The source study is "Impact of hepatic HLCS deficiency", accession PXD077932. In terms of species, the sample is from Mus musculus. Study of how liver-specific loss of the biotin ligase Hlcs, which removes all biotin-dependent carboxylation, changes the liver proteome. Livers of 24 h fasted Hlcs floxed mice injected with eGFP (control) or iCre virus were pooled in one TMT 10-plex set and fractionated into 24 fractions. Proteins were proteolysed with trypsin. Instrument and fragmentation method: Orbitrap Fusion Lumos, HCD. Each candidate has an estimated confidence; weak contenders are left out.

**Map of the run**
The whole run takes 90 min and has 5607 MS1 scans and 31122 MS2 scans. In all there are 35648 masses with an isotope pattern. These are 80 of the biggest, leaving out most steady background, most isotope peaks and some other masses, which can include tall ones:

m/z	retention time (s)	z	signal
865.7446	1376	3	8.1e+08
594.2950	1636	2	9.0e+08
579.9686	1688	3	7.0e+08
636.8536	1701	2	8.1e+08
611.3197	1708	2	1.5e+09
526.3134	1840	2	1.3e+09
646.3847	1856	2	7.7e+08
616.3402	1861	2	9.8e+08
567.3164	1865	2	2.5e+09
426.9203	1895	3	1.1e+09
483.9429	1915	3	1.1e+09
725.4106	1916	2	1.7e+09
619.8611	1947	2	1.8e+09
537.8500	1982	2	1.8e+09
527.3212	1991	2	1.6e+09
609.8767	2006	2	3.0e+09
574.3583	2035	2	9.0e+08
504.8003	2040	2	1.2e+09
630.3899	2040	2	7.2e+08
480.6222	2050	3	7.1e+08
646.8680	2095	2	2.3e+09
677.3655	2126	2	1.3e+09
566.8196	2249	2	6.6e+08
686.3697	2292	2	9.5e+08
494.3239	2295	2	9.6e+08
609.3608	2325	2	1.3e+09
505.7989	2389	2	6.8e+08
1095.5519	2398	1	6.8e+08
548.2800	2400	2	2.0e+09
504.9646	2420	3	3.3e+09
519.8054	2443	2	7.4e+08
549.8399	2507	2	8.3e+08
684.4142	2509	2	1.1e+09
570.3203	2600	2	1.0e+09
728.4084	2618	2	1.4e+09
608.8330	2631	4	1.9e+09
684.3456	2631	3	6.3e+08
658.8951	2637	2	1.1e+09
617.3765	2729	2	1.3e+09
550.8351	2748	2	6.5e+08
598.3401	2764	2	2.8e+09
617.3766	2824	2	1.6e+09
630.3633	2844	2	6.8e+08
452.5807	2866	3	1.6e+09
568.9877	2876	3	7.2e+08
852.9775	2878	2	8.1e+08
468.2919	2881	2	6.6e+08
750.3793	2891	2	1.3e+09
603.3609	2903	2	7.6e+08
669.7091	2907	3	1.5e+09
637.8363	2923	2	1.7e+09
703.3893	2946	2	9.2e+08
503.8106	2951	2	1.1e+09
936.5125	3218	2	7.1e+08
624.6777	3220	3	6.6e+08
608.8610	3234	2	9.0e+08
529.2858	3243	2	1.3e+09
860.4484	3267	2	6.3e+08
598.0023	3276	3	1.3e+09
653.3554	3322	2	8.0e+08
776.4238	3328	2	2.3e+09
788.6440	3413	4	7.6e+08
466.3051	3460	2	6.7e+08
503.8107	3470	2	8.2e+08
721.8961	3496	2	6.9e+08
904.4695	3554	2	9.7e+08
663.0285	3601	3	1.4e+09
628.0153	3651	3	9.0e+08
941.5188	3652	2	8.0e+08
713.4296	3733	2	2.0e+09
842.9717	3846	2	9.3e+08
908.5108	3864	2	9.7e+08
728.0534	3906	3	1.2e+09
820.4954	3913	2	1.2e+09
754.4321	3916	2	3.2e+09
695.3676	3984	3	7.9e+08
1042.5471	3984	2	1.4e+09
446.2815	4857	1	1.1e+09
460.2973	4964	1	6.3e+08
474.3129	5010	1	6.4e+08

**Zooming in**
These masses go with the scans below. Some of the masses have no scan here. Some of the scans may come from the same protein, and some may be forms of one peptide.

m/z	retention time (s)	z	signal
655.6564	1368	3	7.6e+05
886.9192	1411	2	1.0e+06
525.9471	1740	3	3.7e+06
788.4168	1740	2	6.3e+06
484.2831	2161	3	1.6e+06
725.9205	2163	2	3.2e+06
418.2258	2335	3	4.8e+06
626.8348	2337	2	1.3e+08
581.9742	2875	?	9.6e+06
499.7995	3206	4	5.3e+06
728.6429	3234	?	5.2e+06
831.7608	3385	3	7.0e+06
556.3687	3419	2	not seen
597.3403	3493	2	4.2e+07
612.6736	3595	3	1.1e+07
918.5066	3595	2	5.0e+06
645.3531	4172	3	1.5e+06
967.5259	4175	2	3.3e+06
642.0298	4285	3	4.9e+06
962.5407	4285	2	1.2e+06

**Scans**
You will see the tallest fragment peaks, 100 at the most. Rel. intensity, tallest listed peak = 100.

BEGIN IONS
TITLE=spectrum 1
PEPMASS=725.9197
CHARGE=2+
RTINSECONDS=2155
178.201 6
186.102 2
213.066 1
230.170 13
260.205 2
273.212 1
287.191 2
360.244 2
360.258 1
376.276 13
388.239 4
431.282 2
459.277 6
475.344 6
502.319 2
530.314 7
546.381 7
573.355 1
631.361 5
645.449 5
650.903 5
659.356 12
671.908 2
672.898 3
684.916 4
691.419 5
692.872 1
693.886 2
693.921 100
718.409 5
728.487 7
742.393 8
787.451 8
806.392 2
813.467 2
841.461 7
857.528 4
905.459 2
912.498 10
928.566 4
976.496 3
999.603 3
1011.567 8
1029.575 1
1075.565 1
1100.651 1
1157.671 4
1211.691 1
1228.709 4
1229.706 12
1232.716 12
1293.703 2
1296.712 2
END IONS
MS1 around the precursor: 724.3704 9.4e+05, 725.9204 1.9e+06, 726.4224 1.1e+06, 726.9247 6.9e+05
Putative peptide: [TMT6plex]-GTAAEM[Oxidation]VAVK[TMT6plex], probability 99%
Protein: Sec1 family domain-containing protein 1 (Scfd1, Q8BRF7)
Peak annotations: tag ion (230.170) | b1 (287.191) | a2 (360.244) | y1 (376.276) | b2 (388.239) | a3 (431.282) | b3 (459.277) | y2 (475.344) | a4 (502.319) | b4 (530.314) | y3 (546.381) | a5 (631.361) | y4 (645.449) | b5 (659.356) | p-CH4SO(2+) (693.921) | y5-CH4SO (728.487) | b6-CH4SO (742.393) | b6 (806.392) | b7-CH4SO (841.461) | y6-CH4SO (857.528) | b7 (905.459) | b8-CH4SO (912.498) | y7-CH4SO (928.566) | b8 (976.496) | y8-CH4SO (999.603) | b9-CH4SO (1011.567) | b9 (1075.565) | y9-CH4SO (1100.651)

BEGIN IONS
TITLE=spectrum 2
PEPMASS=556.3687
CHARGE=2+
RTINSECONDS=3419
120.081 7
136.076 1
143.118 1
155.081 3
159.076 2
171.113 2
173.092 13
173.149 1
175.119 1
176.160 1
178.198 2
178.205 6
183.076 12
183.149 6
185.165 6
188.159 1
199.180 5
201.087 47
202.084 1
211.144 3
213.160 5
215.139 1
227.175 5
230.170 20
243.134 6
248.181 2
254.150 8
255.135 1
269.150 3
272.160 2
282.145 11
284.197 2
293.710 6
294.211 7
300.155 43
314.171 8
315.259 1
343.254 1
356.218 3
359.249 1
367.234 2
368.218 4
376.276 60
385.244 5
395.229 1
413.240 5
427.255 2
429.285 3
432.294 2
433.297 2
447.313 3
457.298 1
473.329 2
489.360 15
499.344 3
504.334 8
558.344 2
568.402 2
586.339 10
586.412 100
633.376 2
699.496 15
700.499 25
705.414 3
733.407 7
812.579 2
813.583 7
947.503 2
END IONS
Putative peptide: EAVILPIK[TMT6plex], probability 99%
Protein: Vacuolar protein sorting-associated protein 4B (Vps4b, P46467) (or a close relative)
Peak annotations: int. AV-CO (143.118) | int. AV (171.113) | a2 (173.092) | b2-H2O (183.076) | int. LP-CO (183.149) | int. VI-CO (185.165) | int. IL-CO (199.180) | b2 (201.087) | int. LP (211.144) | int. VI (213.160) | int. IL (227.175) | tag ion (230.170) | a3 (272.160) | b3-H2O (282.145) | int. AVI (284.197) | b3 (300.155) | y1-NH3 (359.249) | y1 (376.276) | a4 (385.244) | b4-H2O (395.229) | b4 (413.240) | y2 (489.360) | y3-H2O (568.402) | y3 (586.412) | y4 (699.496) | y5 (812.579)

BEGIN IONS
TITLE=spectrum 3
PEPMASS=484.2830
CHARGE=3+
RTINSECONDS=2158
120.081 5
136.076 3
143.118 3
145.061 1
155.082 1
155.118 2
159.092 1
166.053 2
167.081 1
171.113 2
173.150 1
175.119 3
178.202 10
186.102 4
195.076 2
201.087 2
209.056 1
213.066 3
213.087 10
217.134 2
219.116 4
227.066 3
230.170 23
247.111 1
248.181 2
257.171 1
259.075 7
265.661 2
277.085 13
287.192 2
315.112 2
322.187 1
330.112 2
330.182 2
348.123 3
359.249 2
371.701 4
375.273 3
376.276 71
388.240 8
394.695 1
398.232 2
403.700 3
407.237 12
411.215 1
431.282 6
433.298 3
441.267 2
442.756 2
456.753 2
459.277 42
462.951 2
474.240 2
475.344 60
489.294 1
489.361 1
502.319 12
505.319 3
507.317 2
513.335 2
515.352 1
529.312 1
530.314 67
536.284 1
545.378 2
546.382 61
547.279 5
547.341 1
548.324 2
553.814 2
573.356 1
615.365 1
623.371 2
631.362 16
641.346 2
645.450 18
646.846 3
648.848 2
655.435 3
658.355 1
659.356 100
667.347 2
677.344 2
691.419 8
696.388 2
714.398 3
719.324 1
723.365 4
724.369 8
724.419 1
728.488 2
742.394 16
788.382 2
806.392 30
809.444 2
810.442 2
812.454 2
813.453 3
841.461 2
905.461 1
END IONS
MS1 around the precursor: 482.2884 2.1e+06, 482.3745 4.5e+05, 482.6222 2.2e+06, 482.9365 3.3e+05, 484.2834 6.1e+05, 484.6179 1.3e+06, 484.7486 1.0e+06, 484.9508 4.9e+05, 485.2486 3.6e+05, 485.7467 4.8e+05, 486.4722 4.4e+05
Same neutral mass as scan 1, in a different charge state and at about the same time. Recurring here: scan 1's b4, b5, b6, b7, y1, y2, y3 and y4.
Putative peptide: [TMT6plex]-GTAAEM[Oxidation]VAVK[TMT6plex], probability 99%
Protein: Sec1 family domain-containing protein 1 (Scfd1, Q8BRF7)
Peak annotations: int. VA-CO (143.118) | int. VA (171.113) | int. AE (201.087) | int. M[Oxidation]V-CO (219.116) | tag ion (230.170) | int. M[Oxidation]V (247.111) | int. EM[Oxidation]-H2O (259.075) | int. EM[Oxidation] (277.085) | b1 (287.192) | int. AEM[Oxidation]-H2O (330.112) | int. AEM[Oxidation] (348.123) | y1-NH3 (359.249) | y1 (376.276) | b2 (388.240) | a3 (431.282) | b3-H2O (441.267) | b3 (459.277) | p-CH4SO(3+) (462.951) | y2 (475.344) | a4 (502.319) | b4 (530.314) | y3 (546.382) | a5 (631.362) | b5-H2O (641.346) | y4 (645.450) | b5 (659.356) | y5-CH4SO (728.488) | b6-CH4SO (742.394) | b6-H2O (788.382) | b6 (806.392) | b7-CH4SO (841.461) | b7 (905.461)

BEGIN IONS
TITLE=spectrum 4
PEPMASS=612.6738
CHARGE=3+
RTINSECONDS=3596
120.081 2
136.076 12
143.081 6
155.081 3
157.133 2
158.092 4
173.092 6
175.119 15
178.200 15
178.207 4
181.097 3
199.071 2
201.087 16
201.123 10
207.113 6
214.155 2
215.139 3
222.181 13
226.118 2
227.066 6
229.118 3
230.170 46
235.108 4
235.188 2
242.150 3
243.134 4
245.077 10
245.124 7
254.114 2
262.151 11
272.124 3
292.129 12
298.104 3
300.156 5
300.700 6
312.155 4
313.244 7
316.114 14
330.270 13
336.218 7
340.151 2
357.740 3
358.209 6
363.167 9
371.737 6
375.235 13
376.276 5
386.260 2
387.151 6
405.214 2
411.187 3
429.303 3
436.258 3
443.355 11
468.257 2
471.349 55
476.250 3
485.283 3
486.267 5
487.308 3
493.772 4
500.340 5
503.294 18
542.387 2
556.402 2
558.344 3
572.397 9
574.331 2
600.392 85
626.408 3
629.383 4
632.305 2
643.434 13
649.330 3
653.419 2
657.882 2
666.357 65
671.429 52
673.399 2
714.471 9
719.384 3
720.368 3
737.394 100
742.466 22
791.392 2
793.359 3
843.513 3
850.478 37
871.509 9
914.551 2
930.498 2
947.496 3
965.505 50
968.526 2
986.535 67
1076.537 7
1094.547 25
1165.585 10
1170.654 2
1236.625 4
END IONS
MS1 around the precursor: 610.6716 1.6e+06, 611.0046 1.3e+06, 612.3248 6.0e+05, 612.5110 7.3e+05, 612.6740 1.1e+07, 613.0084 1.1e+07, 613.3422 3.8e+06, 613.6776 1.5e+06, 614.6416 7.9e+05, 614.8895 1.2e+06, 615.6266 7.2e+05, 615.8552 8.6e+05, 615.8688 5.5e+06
Putative peptide: K[TMT6plex]LEAAEDIAYQLSR, probability 95%
Protein: Prohibitin 1 (Phb1, P67778)
Peak annotations: immonium Y (136.076) | int. AA (143.081) | y1-NH3 (158.092) | int. EA-CO (173.092) | y1 (175.119) | int. EA (201.087) | int. LS (201.123) | int. AY-CO (207.113) | int. QL-CO (214.155) | int. LE-CO (215.139) | int. ED-H2O (227.066) | int. DI (229.118) | tag ion (230.170) | int. AY (235.108) | int. QL (242.150) | int. LE (243.134) | int. ED (245.077) | y2-NH3 (245.124) | int. EAA-H2O (254.114) | y2 (262.151) | int. EAA (272.124) | int. YQ (292.129) | int. AED-H2O (298.104) | int. DIA (300.156) | b3(2+) (300.700) | int. AED (316.114) | a1 (330.270) | b4(2+) (336.218) | y3-NH3 (358.209) | int. AYQ (363.167) | b5(2+) (371.737) | y3 (375.235) | int. AAED (387.151) | int. YQL (405.214) | b6(2+) (436.258) | a2 (443.355) | b2 (471.349) | int. IAYQ (476.250) | y4-H2O (485.283) | y4-NH3 (486.267) | b7(2+) (493.772) | y4 (503.294) | a3 (572.397) | b3 (600.392) | a4 (643.434) | y5-NH3 (649.330) | b4-H2O (653.419) | y5 (666.357) | b4 (671.429) | a5 (714.471) | y6-H2O (719.384) | y6-NH3 (720.368) | y6 (737.394) | b5 (742.466) | a6 (843.513) | y7 (850.478) | b6 (871.509) | y8-H2O (947.496) | y8 (965.505) | b7-H2O (968.526) | b7 (986.535) | y9-H2O (1076.537) | y9 (1094.547) | y10 (1165.585) | b9 (1170.654) | y11 (1236.625)

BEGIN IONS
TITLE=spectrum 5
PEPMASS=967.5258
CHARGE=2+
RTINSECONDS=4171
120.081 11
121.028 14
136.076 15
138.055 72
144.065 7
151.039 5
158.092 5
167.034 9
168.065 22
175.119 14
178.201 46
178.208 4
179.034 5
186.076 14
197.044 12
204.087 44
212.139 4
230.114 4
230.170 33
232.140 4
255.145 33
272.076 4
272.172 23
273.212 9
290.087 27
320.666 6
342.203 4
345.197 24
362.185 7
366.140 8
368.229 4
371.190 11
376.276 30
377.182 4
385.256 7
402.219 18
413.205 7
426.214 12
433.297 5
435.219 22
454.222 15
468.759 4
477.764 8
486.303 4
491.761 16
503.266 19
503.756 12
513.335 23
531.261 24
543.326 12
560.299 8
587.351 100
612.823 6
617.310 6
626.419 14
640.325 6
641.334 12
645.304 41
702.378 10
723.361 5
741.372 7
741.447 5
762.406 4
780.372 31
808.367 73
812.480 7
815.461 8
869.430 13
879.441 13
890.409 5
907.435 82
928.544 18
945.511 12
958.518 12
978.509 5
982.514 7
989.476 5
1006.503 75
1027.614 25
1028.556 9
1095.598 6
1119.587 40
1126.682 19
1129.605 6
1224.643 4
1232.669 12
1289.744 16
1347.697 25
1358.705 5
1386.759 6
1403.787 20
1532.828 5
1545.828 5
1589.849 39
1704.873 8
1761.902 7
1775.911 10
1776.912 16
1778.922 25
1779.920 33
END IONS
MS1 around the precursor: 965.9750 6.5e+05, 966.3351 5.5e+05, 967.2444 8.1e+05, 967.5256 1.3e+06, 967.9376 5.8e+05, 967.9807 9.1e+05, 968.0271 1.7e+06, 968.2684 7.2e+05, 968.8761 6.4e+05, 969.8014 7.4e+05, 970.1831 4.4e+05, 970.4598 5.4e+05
Putative peptide: [TMT6plex]-DGENYVVLLDTTLPR, probability 99%
Protein: BOS complex subunit NOMO1 (Nomo1, Q6GQT9)
Peak annotations: immonium Y (136.076) | y1-NH3 (158.092) | y1 (175.119) | tag ion (230.170) | y2-NH3 (255.145) | y2 (272.172) | int. LLD (342.203) | b1 (345.197) | y3-NH3 (368.229) | int. NYV (377.182) | y3 (385.256) | b2 (402.219) | y4 (486.303) | a3 (503.266) | b3 (531.261) | y5 (587.351) | a4 (617.310) | b4 (645.304) | y6 (702.378) | a5 (780.372) | b5 (808.367) | y7 (815.461) | a6 (879.441) | b6-NH3 (890.409) | b6 (907.435) | y8 (928.544) | p-H2O(2+) (958.518) | a7 (978.509) | b7-NH3 (989.476) | b7 (1006.503) | y9 (1027.614) | b8 (1119.587) | y10 (1126.682) | b9 (1232.669) | y11 (1289.744) | b10 (1347.697) | y12-NH3 (1386.759) | y12 (1403.787) | y13 (1532.828) | y14 (1589.849)

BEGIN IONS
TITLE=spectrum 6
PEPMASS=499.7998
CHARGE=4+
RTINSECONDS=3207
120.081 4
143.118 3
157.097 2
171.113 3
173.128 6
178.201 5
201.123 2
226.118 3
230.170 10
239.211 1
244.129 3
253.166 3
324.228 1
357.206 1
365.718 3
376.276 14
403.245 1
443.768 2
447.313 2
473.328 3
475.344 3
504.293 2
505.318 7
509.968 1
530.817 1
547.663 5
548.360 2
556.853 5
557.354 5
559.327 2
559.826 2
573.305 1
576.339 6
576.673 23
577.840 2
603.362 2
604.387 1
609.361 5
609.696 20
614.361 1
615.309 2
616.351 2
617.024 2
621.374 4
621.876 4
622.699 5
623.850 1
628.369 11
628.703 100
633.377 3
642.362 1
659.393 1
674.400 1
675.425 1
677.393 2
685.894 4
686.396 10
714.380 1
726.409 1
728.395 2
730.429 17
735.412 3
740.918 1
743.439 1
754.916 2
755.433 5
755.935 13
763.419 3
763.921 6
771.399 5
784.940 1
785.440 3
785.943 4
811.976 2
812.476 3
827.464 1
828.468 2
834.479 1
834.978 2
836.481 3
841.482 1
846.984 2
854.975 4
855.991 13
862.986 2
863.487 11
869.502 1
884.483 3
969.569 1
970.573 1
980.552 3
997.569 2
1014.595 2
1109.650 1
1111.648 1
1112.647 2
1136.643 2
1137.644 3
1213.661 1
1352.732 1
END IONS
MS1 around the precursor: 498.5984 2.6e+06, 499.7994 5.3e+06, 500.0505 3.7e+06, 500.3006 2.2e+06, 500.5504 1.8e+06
Putative peptide: LGVSIREELLRPQEK[TMT6plex], probability 99%
Protein: Na(+)/H(+) exchange regulatory cofactor NHE-RF1 (Nherf1, P70441)
Peak annotations: a2 (143.118) | b2 (171.113) | int. GVS-H2O (226.118) | tag ion (230.170) | int. GVS (244.129) | y2(2+) (253.166) | y4-NH3(2+) (357.206) | y4(2+) (365.718) | y1 (376.276) | y5(2+) (443.768) | y2 (505.318) | y7(2+) (556.853) | y7(2+)+i (557.354) | y12(3+) (576.339) | y13(3+) (609.361) | y3-NH3 (616.351) | y8(2+) (621.374) | y8(2+)+i (621.876) | y14(3+) (628.369) | y3 (633.377) | y9(2+) (685.894) | y4 (730.429) | y11-NH3(2+) (811.976) | y11-NH3(2+)+i (812.476) | y5-NH3 (869.502) | b8 (884.483) | a9 (969.569) | a9+i (970.573) | b9 (997.569)

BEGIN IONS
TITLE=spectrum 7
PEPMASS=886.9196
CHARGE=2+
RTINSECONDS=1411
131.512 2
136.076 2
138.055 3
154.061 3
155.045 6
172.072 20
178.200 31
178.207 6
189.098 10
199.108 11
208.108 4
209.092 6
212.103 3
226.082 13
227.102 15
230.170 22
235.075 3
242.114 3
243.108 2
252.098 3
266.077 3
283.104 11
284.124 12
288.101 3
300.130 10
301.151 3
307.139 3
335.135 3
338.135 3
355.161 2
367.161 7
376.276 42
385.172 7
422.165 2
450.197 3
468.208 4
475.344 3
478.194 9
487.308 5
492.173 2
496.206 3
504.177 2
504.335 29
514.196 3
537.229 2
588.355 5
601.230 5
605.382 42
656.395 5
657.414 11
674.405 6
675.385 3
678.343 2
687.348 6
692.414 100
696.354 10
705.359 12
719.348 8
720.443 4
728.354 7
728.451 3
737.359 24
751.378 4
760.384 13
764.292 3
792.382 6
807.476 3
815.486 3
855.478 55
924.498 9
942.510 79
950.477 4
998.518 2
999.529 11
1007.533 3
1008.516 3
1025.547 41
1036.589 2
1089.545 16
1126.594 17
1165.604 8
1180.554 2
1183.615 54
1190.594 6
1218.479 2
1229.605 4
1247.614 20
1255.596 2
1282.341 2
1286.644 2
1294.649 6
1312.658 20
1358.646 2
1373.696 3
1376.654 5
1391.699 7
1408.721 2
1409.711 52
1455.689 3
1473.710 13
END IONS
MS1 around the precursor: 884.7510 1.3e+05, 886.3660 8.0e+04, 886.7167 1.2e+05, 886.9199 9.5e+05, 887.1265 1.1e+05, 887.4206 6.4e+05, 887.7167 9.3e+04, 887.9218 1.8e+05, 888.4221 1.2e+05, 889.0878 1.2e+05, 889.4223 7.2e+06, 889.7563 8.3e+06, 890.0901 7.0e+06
Putative peptide: GNQPEGTM[Oxidation]SYSTQK[TMT6plex], probability 99%
Protein: E3 ubiquitin-protein ligase DTX3L (Dtx3l, Q3UIR3)
Peak annotations: immonium Y (136.076) | b2-H2O (154.061) | b2-NH3 (155.045) | b2 (172.072) | int. PE-CO (199.108) | int. PE-H2O (209.092) | int. PE (227.102) | tag ion (230.170) | int. M[Oxidation]S (235.075) | int. NQ (243.108) | b3-NH3 (283.104) | int. PEG (284.124) | b3 (300.130) | int. SYS (338.135) | int. QPE (355.161) | y1 (376.276) | int. PEGT (385.172) | y2-NH3 (487.308) | y2 (504.335) | y3-NH3 (588.355) | y3 (605.382) | y4-H2O (674.405) | y4-NH3 (675.385) | y4 (692.414) | y11-CH4SO(2+) (705.359) | y11-H2O(2+) (728.354) | y11(2+) (737.359) | y12-H2O(2+) (792.382) | y5 (855.478) | y6-H2O (924.498) | y6 (942.510) | y7-CH4SO (1025.547) | y7 (1089.545) | y8-CH4SO (1126.594) | y9-CH4SO (1183.615) | y8 (1190.594) | y9-H2O (1229.605) | y9 (1247.614) | y10-CH4SO (1312.658) | y10-H2O (1358.646) | y10 (1376.654) | y11-CH4SO (1409.711) | y11-H2O (1455.689) | y11 (1473.710)

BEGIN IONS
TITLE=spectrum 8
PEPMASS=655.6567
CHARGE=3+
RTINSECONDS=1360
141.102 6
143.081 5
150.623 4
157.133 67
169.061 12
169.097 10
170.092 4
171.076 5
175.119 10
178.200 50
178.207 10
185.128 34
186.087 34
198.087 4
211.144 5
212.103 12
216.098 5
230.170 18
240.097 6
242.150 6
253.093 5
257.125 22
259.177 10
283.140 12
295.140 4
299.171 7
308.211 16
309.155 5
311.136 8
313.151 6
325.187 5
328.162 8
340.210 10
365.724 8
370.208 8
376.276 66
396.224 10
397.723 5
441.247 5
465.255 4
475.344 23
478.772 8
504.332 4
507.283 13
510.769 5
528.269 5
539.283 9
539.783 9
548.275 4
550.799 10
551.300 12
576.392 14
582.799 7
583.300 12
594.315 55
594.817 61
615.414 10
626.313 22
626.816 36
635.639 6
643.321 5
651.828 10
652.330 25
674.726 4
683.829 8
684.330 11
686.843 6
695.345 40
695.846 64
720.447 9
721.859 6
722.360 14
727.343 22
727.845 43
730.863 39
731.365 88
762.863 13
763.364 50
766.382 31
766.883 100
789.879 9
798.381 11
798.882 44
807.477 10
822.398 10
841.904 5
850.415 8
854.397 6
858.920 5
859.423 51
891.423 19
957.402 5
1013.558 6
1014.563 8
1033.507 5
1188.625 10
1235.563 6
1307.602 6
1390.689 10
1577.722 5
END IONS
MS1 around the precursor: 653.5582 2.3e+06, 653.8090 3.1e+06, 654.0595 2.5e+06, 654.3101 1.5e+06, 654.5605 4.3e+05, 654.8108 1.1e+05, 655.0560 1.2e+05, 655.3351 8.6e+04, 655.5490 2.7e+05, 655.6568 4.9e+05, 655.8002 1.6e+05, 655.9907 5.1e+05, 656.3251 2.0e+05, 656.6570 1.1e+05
Putative peptide: ALGQAASDSSGPEDM[Oxidation]K[TMT6plex]R, probability 99%
Protein: BOS complex subunit NOMO1 (Nomo1, Q6GQT9)
Peak annotations: a2 (157.133) | y1 (175.119) | b2 (185.128) | tag ion (230.170) | b3 (242.150) | y3-CH4SO(2+) (308.211) | y3(2+) (340.210) | y4-CH4SO(2+) (365.724) | b4 (370.208) | y4(2+) (397.723) | b5 (441.247) | y6-CH4SO(2+) (478.772) | y7-CH4SO(2+) (507.283) | y6(2+) (510.769) | y7(2+) (539.283) | y7(2+)+i (539.783) | y8-CH4SO(2+) (550.799) | y8-CH4SO(2+)+i (551.300) | y8(2+) (582.799) | y9-CH4SO(2+) (594.315) | y9-CH4SO(2+)+i (594.817) | y3-CH4SO (615.414) | y9(2+) (626.313) | y10-CH4SO(2+) (651.828) | y10(2+) (683.829) | y10(2+)+i (684.330) | y11-CH4SO(2+) (695.345) | y11-CH4SO(2+)+i (695.846) | y11(2+) (727.343) | y12-CH4SO(2+) (730.863) | y12(2+) (762.863) | y13-CH4SO(2+) (766.382) | y13(2+) (798.381) | y7-CH4SO (1013.558)

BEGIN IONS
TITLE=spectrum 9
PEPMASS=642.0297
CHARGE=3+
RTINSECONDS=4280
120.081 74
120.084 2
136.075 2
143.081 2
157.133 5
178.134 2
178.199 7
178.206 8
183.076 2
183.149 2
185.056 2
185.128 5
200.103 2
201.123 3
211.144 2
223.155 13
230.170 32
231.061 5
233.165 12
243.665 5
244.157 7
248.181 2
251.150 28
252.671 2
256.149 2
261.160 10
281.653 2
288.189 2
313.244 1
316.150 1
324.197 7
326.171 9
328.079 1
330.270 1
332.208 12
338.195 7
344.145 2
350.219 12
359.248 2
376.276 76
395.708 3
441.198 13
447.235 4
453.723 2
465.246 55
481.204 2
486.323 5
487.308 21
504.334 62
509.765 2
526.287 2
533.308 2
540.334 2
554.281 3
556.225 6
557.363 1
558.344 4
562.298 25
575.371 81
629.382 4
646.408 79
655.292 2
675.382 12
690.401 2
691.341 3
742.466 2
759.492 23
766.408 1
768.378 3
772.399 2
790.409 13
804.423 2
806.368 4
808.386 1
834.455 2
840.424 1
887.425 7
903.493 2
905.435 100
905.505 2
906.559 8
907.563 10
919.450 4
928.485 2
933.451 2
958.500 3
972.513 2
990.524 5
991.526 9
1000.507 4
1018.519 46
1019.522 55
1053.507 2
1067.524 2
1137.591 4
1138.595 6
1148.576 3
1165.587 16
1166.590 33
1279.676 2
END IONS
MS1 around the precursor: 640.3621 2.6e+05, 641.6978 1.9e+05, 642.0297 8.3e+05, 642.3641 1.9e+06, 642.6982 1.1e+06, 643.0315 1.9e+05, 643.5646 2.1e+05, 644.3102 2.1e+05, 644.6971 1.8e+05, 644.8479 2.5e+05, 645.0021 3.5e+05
Putative peptide: HLVDPIDDIFLAAQK[TMT6plex], probability 99%
Protein: D-glutamate cyclase, mitochondrial (Dglucy, Q8BH86)
Peak annotations: immonium F (120.081) | int. AA (143.081) | int. LA-CO (157.133) | int. PI-CO (183.149) | int. LA (185.128) | int. AQ (200.103) | int. PI (211.144) | a2 (223.155) | tag ion (230.170) | int. DD (231.061) | int. IF-CO (233.165) | y2-NH3(2+) (244.157) | b2 (251.150) | y2(2+) (252.671) | int. IF (261.160) | b5(2+) (281.653) | y3(2+) (288.189) | int. DPI (326.171) | b3-H2O (332.208) | b6(2+) (338.195) | int. IDD (344.145) | b3 (350.219) | y1-NH3 (359.248) | y1 (376.276) | b7(2+) (395.708) | int. DPID (441.198) | b4-H2O (447.235) | b4 (465.246) | y2-H2O (486.323) | y2-NH3 (487.308) | y2 (504.334) | b9(2+) (509.765) | int. PIDDI (554.281) | y3-H2O (557.363) | y3-NH3 (558.344) | b5 (562.298) | y3 (575.371) | y4-NH3 (629.382) | y4 (646.408) | b6 (675.382) | y5-NH3 (742.466) | y5 (759.492) | b7-H2O (772.399) | b7 (790.409) | b8-H2O (887.425) | b8 (905.435) | y6 (906.559) | a9 (990.524) | b9-H2O (1000.507) | b9 (1018.519) | b9+i (1019.522) | a10 (1137.591) | b10 (1165.587)

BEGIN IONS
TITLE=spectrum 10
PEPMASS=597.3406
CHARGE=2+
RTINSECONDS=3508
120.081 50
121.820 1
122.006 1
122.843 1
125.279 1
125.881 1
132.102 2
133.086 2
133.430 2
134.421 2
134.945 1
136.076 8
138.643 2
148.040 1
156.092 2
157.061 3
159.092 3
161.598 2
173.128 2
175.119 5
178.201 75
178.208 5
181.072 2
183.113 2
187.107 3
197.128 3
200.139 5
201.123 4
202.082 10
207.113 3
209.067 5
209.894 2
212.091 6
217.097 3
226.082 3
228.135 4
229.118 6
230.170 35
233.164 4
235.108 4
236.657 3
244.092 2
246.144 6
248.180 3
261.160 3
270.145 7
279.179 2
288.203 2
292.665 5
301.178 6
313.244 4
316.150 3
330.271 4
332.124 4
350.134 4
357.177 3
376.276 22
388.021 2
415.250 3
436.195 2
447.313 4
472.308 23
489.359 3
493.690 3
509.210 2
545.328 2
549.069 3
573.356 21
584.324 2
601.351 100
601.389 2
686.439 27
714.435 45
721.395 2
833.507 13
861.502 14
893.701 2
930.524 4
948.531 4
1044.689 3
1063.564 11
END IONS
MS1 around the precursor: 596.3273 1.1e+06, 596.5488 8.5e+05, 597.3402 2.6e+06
Putative peptide: K[TMT6plex]NELFSNL, probability 85%
Protein: Na(+)/H(+) exchange regulatory cofactor NHE-RF1 (Nherf1, P70441)
Peak annotations: immonium F (120.081) | y1 (132.102) | int. SN (202.082) | int. FS-CO (207.113) | int. FS-H2O (217.097) | int. NE-H2O (226.082) | y2-H2O (228.135) | y2-NH3 (229.118) | tag ion (230.170) | int. LF-CO (233.164) | int. FS (235.108) | int. NE (244.092) | y2 (246.144) | int. LF (261.160) | y3-NH3 (316.150) | a1 (330.271) | int. NEL (357.177) | b2 (472.308) | a3 (573.356) | b3-NH3 (584.324) | b3 (601.351) | a4 (686.439) | b4 (714.435) | a5 (833.507) | b5 (861.502) | b6-H2O (930.524) | b6 (948.531)

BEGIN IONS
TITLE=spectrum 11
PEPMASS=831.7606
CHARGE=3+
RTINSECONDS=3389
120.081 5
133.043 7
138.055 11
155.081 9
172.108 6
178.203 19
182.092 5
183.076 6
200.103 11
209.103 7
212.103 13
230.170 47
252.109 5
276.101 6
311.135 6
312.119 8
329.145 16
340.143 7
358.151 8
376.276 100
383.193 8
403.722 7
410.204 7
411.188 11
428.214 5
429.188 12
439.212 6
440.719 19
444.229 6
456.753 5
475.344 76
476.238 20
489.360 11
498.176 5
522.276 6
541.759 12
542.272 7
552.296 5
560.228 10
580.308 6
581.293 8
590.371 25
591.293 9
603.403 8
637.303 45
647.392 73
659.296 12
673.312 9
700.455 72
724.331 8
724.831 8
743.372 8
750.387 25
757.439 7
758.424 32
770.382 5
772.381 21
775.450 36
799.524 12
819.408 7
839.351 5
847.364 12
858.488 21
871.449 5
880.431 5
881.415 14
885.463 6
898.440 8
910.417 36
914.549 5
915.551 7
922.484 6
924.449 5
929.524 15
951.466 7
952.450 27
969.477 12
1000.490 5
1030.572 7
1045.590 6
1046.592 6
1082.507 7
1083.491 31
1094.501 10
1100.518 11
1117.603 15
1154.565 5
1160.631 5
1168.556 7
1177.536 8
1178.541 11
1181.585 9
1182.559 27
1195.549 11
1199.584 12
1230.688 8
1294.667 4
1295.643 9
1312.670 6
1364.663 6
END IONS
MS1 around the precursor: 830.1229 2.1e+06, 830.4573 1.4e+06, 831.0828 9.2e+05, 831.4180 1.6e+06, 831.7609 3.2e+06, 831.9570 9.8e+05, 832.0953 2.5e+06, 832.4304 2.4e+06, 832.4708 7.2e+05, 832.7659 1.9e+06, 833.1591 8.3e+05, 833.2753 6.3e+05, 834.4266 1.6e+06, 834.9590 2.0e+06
Putative peptide: QAEVLGYHAMVLSTAM[Oxidation]QGDVK[TMT6plex], probability 99%
Protein: Glycerate kinase (Glyctk, A0A0R4J1H2)
Peak annotations: a2 (172.108) | b2-H2O (182.092) | b2-NH3 (183.076) | b2 (200.103) | int. HA (209.103) | tag ion (230.170) | int. M[Oxidation]Q (276.101) | b3-H2O (311.135) | b3-NH3 (312.119) | b3 (329.145) | int. HAM (340.143) | int. GYH (358.151) | y1 (376.276) | b4-H2O (410.204) | b4-NH3 (411.188) | b4 (428.214) | int. GYHA (429.188) | int. HAMV (439.212) | b8-H2O(2+) (440.719) | y2 (475.344) | b9-H2O(2+) (476.238) | b10-H2O(2+) (541.759) | b6-H2O (580.308) | b6-NH3 (581.293) | y3 (590.371) | b11-H2O(2+) (591.293) | y4 (647.392) | b7-H2O (743.372) | y5-H2O (757.439) | y5-NH3 (758.424) | y5 (775.450) | y6-CH4SO (858.488) | b8-H2O (880.431) | b8-NH3 (881.415) | b8 (898.440) | y6 (922.484) | y7-CH4SO (929.524) | b9-H2O (951.466) | b18(2+) (952.450) | b9 (969.477) | y8-CH4SO (1030.572) | b10-H2O (1082.507) | b10-NH3 (1083.491) | b10 (1100.518) | y9-CH4SO (1117.603) | b11-NH3 (1182.559) | b11 (1199.584) | y10-CH4SO (1230.688) | b12-NH3 (1295.643) | b12 (1312.670)

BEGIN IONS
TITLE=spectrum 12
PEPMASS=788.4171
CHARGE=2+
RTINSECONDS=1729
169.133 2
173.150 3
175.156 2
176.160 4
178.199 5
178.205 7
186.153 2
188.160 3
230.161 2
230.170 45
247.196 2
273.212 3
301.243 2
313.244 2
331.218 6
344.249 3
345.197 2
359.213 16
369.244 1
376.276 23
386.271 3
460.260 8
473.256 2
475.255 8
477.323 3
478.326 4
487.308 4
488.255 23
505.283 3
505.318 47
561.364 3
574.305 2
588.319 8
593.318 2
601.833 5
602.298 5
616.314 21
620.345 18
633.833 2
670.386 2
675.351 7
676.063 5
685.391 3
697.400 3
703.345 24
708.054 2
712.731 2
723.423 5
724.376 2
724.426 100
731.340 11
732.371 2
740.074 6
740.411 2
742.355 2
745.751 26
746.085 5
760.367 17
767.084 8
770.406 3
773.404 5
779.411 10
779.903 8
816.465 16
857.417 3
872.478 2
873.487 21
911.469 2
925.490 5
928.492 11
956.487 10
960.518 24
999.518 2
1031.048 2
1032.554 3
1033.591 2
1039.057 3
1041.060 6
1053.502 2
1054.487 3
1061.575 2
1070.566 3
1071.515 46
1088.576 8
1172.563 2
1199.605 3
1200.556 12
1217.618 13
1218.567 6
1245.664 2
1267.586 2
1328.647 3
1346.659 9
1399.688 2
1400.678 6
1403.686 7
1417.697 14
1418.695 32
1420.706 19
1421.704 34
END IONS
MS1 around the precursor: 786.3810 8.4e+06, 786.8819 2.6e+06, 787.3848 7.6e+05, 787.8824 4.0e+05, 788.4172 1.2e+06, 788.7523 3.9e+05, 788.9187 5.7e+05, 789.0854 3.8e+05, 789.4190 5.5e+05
Putative peptide: [TMT6plex]-EEQSGPVDEK[TMT6plex], probability 99%
Protein: Vacuolar protein sorting-associated protein 4B (Vps4b, P46467)
Peak annotations: tag ion (230.170) | a1 (331.218) | b1 (359.213) | y1 (376.276) | a2 (460.260) | y2-H2O (487.308) | b2 (488.255) | y2 (505.318) | a3 (588.319) | b3 (616.314) | y3 (620.345) | a4 (675.351) | b4 (703.345) | a5 (732.371) | b5-H2O (742.355) | b5 (760.367) | p-H2O(2+) (779.411) | p-NH3(2+) (779.903) | y5 (816.465) | b6 (857.417) | y6 (873.487) | a7 (928.492) | b7 (956.487) | y7 (960.518) | b8-H2O (1053.502) | b8-NH3 (1054.487) | y8-H2O (1070.566) | b8 (1071.515) | y8 (1088.576) | a9 (1172.563) | y9-H2O (1199.605) | b9 (1200.556) | y9 (1217.618)

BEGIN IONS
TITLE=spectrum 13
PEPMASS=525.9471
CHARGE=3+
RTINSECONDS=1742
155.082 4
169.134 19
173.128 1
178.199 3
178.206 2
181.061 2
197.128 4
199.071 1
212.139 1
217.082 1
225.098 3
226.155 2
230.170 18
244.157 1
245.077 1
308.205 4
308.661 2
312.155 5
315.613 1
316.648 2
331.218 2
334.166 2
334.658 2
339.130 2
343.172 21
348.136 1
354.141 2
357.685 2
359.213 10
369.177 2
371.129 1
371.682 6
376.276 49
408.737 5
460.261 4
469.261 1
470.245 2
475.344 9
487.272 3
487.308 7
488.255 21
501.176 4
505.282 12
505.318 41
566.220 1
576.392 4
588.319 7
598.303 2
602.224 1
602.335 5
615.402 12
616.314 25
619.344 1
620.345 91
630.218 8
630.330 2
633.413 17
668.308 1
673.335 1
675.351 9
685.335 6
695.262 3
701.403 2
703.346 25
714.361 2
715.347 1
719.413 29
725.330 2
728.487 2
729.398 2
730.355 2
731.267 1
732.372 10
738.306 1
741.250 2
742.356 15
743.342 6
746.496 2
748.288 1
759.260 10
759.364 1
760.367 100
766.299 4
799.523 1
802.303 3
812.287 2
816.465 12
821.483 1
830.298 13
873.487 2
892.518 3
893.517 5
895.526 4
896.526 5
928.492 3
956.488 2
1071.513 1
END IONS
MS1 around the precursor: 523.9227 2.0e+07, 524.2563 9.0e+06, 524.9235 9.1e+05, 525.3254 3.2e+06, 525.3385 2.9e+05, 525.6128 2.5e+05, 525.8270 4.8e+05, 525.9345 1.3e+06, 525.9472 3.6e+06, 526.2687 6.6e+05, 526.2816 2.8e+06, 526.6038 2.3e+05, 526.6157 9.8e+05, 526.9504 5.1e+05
The same neutral mass as scan 12, in a different charge state and at about the same time. Shared peaks include scan 12's b5, b7, b8, y1, y2, y3, y5 and y6.
Putative peptide: [TMT6plex]-EEQSGPVDEK[TMT6plex], probability 99%
Protein: Vacuolar protein sorting-associated protein 4B (Vps4b, P46467)
Peak annotations: int. GP (155.082) | int. PV-CO (169.134) | int. PV (197.128) | int. DE-CO (217.082) | tag ion (230.170) | y2-H2O(2+) (244.157) | int. DE (245.077) | int. PVD (312.155) | a1 (331.218) | b1 (359.213) | int. GPVD (369.177) | y1 (376.276) | y5(2+) (408.737) | a2 (460.261) | b2-H2O (470.245) | y2-H2O (487.308) | b2 (488.255) | y2 (505.318) | a3 (588.319) | b3-H2O (598.303) | y3-H2O (602.335) | b3 (616.314) | y3 (620.345) | a4 (675.351) | b4-H2O (685.335) | y4-H2O (701.403) | b4 (703.346) | y4 (719.413) | a5 (732.372) | b5-H2O (742.356) | b5-NH3 (743.342) | b5 (760.367) | y5 (816.465) | y6 (873.487) | a7 (928.492) | b7 (956.488) | b8 (1071.513)

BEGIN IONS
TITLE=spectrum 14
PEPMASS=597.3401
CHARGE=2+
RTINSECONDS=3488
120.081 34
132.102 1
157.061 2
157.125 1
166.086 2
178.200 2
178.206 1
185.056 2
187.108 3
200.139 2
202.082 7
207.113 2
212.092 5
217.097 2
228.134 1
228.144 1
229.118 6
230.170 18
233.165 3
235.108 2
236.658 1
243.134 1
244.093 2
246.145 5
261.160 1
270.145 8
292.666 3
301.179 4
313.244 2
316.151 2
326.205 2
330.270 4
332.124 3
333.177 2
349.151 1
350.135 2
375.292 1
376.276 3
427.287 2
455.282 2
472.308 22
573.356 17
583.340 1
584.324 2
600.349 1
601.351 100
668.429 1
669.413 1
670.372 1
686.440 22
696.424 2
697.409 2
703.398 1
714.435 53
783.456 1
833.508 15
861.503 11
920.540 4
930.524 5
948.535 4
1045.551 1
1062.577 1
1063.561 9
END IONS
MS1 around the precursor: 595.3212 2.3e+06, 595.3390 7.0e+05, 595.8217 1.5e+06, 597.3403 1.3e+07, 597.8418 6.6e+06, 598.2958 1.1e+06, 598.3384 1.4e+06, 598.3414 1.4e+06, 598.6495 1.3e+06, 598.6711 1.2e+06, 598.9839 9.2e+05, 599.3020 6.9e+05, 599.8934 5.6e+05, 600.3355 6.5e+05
Same precursor as scan 10 and at about the same time. Shared peaks include scan 10's b2, b3, b4, b5, b6, y1 and y2.
Putative peptide: K[TMT6plex]NELFSNL, probability 80%; [TMT6plex]-KNELFSNL, probability 5%
The doubt is over which residue is modified.
Protein: Na(+)/H(+) exchange regulatory cofactor NHE-RF1 (Nherf1, P70441)
Peak annotations (first sequence): immonium F (120.081) | y1 (132.102) | int. SN (202.082) | int. FS-CO (207.113) | int. FS-H2O (217.097) | y2-H2O (228.134) | y2-NH3 (229.118) | tag ion (230.170) | int. LF-CO (233.165) | int. FS (235.108) | int. EL (243.134) | int. NE (244.093) | y2 (246.145) | int. LF (261.160) | y3-NH3 (316.151) | a1 (330.270) | y3 (333.177) | int. FSN (349.151) | b2-NH3 (455.282) | b2 (472.308) | a3 (573.356) | b3-H2O (583.340) | b3-NH3 (584.324) | b3 (601.351) | a4 (686.440) | b4-H2O (696.424) | b4-NH3 (697.409) | b4 (714.435) | a5 (833.508) | b5 (861.503) | a6 (920.540) | b6-H2O (930.524) | b6 (948.535) | b7-NH3 (1045.551) | b7 (1062.577)

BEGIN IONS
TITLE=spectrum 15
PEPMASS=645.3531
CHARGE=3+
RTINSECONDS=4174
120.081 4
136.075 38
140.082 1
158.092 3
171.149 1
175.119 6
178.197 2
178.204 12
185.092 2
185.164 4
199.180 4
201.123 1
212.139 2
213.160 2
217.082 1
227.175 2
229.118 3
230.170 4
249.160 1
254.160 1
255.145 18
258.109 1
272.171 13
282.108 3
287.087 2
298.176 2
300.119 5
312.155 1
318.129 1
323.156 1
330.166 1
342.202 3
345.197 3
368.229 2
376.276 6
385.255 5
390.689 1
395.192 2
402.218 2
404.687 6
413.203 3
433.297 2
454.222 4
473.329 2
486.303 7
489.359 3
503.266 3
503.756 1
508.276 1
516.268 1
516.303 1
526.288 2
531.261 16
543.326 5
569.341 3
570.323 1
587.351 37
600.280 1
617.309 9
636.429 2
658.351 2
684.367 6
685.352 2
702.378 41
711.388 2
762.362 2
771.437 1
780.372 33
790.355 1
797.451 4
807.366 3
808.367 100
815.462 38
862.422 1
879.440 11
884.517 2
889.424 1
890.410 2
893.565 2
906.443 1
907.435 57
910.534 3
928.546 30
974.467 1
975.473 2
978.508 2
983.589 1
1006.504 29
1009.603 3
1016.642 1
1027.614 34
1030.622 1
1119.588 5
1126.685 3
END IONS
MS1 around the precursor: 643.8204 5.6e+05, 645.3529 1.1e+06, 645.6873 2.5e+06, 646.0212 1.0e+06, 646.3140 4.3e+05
The same neutral mass as scan 5, in a different charge state and at about the same time. The peaks in common include scan 5's y3, y4, y5, y6, y7, y8, y9 and y10.
Putative peptide: [TMT6plex]-DGENYVVLLDTTLPR, probability 99%
Protein: BOS complex subunit NOMO1 (Nomo1, Q6GQT9)
Peak annotations: immonium Y (136.075) | y1-NH3 (158.092) | y1 (175.119) | int. VL-CO (185.164) | int. LL-CO (199.180) | int. LD-CO (201.123) | int. VL (213.160) | int. DT (217.082) | int. LL (227.175) | int. LD (229.118) | tag ion (230.170) | y2-H2O (254.160) | y2-NH3 (255.145) | y2 (272.171) | int. DTT-H2O (300.119) | int. LDT-H2O (312.155) | int. DTT (318.129) | int. LDT (330.166) | int. LLD (342.202) | b1 (345.197) | y3-NH3 (368.229) | y3 (385.255) | b2 (402.218) | y4 (486.303) | a3 (503.266) | b3 (531.261) | y5-H2O (569.341) | y5-NH3 (570.323) | y5 (587.351) | y6-H2O (684.367) | y6-NH3 (685.352) | y6 (702.378) | a5 (780.372) | b5-H2O (790.355) | y7-H2O (797.451) | b5 (808.367) | y7 (815.462) | a6 (879.440) | b6-H2O (889.424) | b6-NH3 (890.410) | b6 (907.435) | y8-H2O (910.534) | y8 (928.546) | a7 (978.508) | b7 (1006.504) | y9-H2O (1009.603) | y9 (1027.614) | b8 (1119.588) | y10 (1126.685)

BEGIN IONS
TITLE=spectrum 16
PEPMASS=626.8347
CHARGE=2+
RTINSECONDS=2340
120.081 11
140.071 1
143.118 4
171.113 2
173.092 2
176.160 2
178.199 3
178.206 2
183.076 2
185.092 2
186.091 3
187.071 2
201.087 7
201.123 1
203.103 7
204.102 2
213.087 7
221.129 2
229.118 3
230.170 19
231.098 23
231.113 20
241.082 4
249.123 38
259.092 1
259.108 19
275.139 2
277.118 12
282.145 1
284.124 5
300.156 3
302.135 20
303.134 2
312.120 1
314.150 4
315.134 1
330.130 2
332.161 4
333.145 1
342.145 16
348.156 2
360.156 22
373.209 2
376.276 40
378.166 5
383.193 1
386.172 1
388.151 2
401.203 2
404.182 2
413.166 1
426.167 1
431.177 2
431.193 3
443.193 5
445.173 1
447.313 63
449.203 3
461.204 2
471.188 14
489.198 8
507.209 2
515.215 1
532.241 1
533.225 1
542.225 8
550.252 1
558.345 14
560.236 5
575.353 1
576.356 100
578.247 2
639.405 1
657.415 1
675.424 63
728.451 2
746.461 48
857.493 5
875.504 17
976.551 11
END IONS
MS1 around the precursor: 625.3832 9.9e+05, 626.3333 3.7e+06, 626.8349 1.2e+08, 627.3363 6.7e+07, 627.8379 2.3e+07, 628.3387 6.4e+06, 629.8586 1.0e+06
Putative peptide: EFTEAVEAK[TMT6plex], probability 99%
Protein: Prohibitin 1 (Phb1, P67778)
Peak annotations: immonium F (120.081) | int. AV-CO (143.118) | int. AV (171.113) | int. EA-CO (173.092) | int. EA-H2O (183.076) | int. EA (201.087) | int. VE-CO (201.123) | int. TE-CO (203.103) | int. TE-H2O (213.087) | int. VE (229.118) | tag ion (230.170) | int. TE (231.098) | a2 (249.123) | b2-H2O (259.108) | b2 (277.118) | int. EAV-H2O (282.145) | int. TEA-H2O (284.124) | int. EAV (300.156) | int. TEA (302.135) | b3-H2O (360.156) | y1 (376.276) | b3 (378.166) | int. TEAV (401.203) | y2 (447.313) | int. FTEA (449.203) | b4-H2O (489.198) | b4 (507.209) | a5 (550.252) | y3-H2O (558.345) | b5-H2O (560.236) | y3 (576.356) | b5 (578.247) | y4-H2O (657.415) | y4 (675.424) | y5-H2O (728.451) | y5 (746.461) | y6-H2O (857.493) | y6 (875.504) | y7 (976.551)

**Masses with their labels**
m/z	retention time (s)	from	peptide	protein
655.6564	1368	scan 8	ALGQAASDSSGPEDM[Oxidation]K[TMT6plex]R	Nomo1
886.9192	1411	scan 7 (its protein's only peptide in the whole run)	GNQPEGTM[Oxidation]SYSTQK[TMT6plex]	Dtx3l (rests on one peptide)
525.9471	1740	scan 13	[TMT6plex]-EEQSGPVDEK[TMT6plex]	Vps4b
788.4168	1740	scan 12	[TMT6plex]-EEQSGPVDEK[TMT6plex]	Vps4b
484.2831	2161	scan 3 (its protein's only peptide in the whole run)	[TMT6plex]-GTAAEM[Oxidation]VAVK[TMT6plex]	Scfd1 (rests on one peptide)
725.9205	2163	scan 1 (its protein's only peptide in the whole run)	[TMT6plex]-GTAAEM[Oxidation]VAVK[TMT6plex]	Scfd1 (rests on one peptide)
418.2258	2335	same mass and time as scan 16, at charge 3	EFTEAVEAK[TMT6plex]	Phb1
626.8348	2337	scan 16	EFTEAVEAK[TMT6plex]	Phb1
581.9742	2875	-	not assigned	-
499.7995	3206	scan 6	LGVSIREELLRPQEK[TMT6plex]	Nherf1
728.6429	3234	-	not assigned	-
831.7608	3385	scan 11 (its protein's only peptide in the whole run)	QAEVLGYHAMVLSTAM[Oxidation]QGDVK[TMT6plex]	Glyctk (rests on one peptide)
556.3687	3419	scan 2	EAVILPIK[TMT6plex]	Vps4b (or a close relative)
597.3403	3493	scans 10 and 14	K[TMT6plex]NELFSNL	Nherf1
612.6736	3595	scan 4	K[TMT6plex]LEAAEDIAYQLSR	Phb1
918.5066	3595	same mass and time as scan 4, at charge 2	K[TMT6plex]LEAAEDIAYQLSR	Phb1
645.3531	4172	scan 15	[TMT6plex]-DGENYVVLLDTTLPR	Nomo1
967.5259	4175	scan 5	[TMT6plex]-DGENYVVLLDTTLPR	Nomo1
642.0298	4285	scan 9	HLVDPIDDIFLAAQK[TMT6plex]	Dglucy
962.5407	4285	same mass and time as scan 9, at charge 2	HLVDPIDDIFLAAQK[TMT6plex]	Dglucy

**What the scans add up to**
- Scans 2, 12 and 13: 2 peptides of Vacuolar protein sorting-associated protein 4B (Vps4b, P46467). These scans cover residues 89-98 and 148-155 of its 444 residues. 1 of the peptides could also come from a close relative.
- Scans 4 and 16: 2 peptides of Prohibitin 1 (Phb1, P67778). These scans cover residues 178-186 and 240-253 of its 272 residues.
- Scans 5, 8 and 15: 2 peptides of BOS complex subunit NOMO1 (Nomo1, Q6GQT9). These scans cover residues 1098-1112 and 1188-1204 of its 1214 residues.
- Scans 6, 10 and 14: 2 peptides of Na(+)/H(+) exchange regulatory cofactor NHE-RF1 (Nherf1, P70441). These scans cover residues 102-116 and 348-355 of its 355 residues.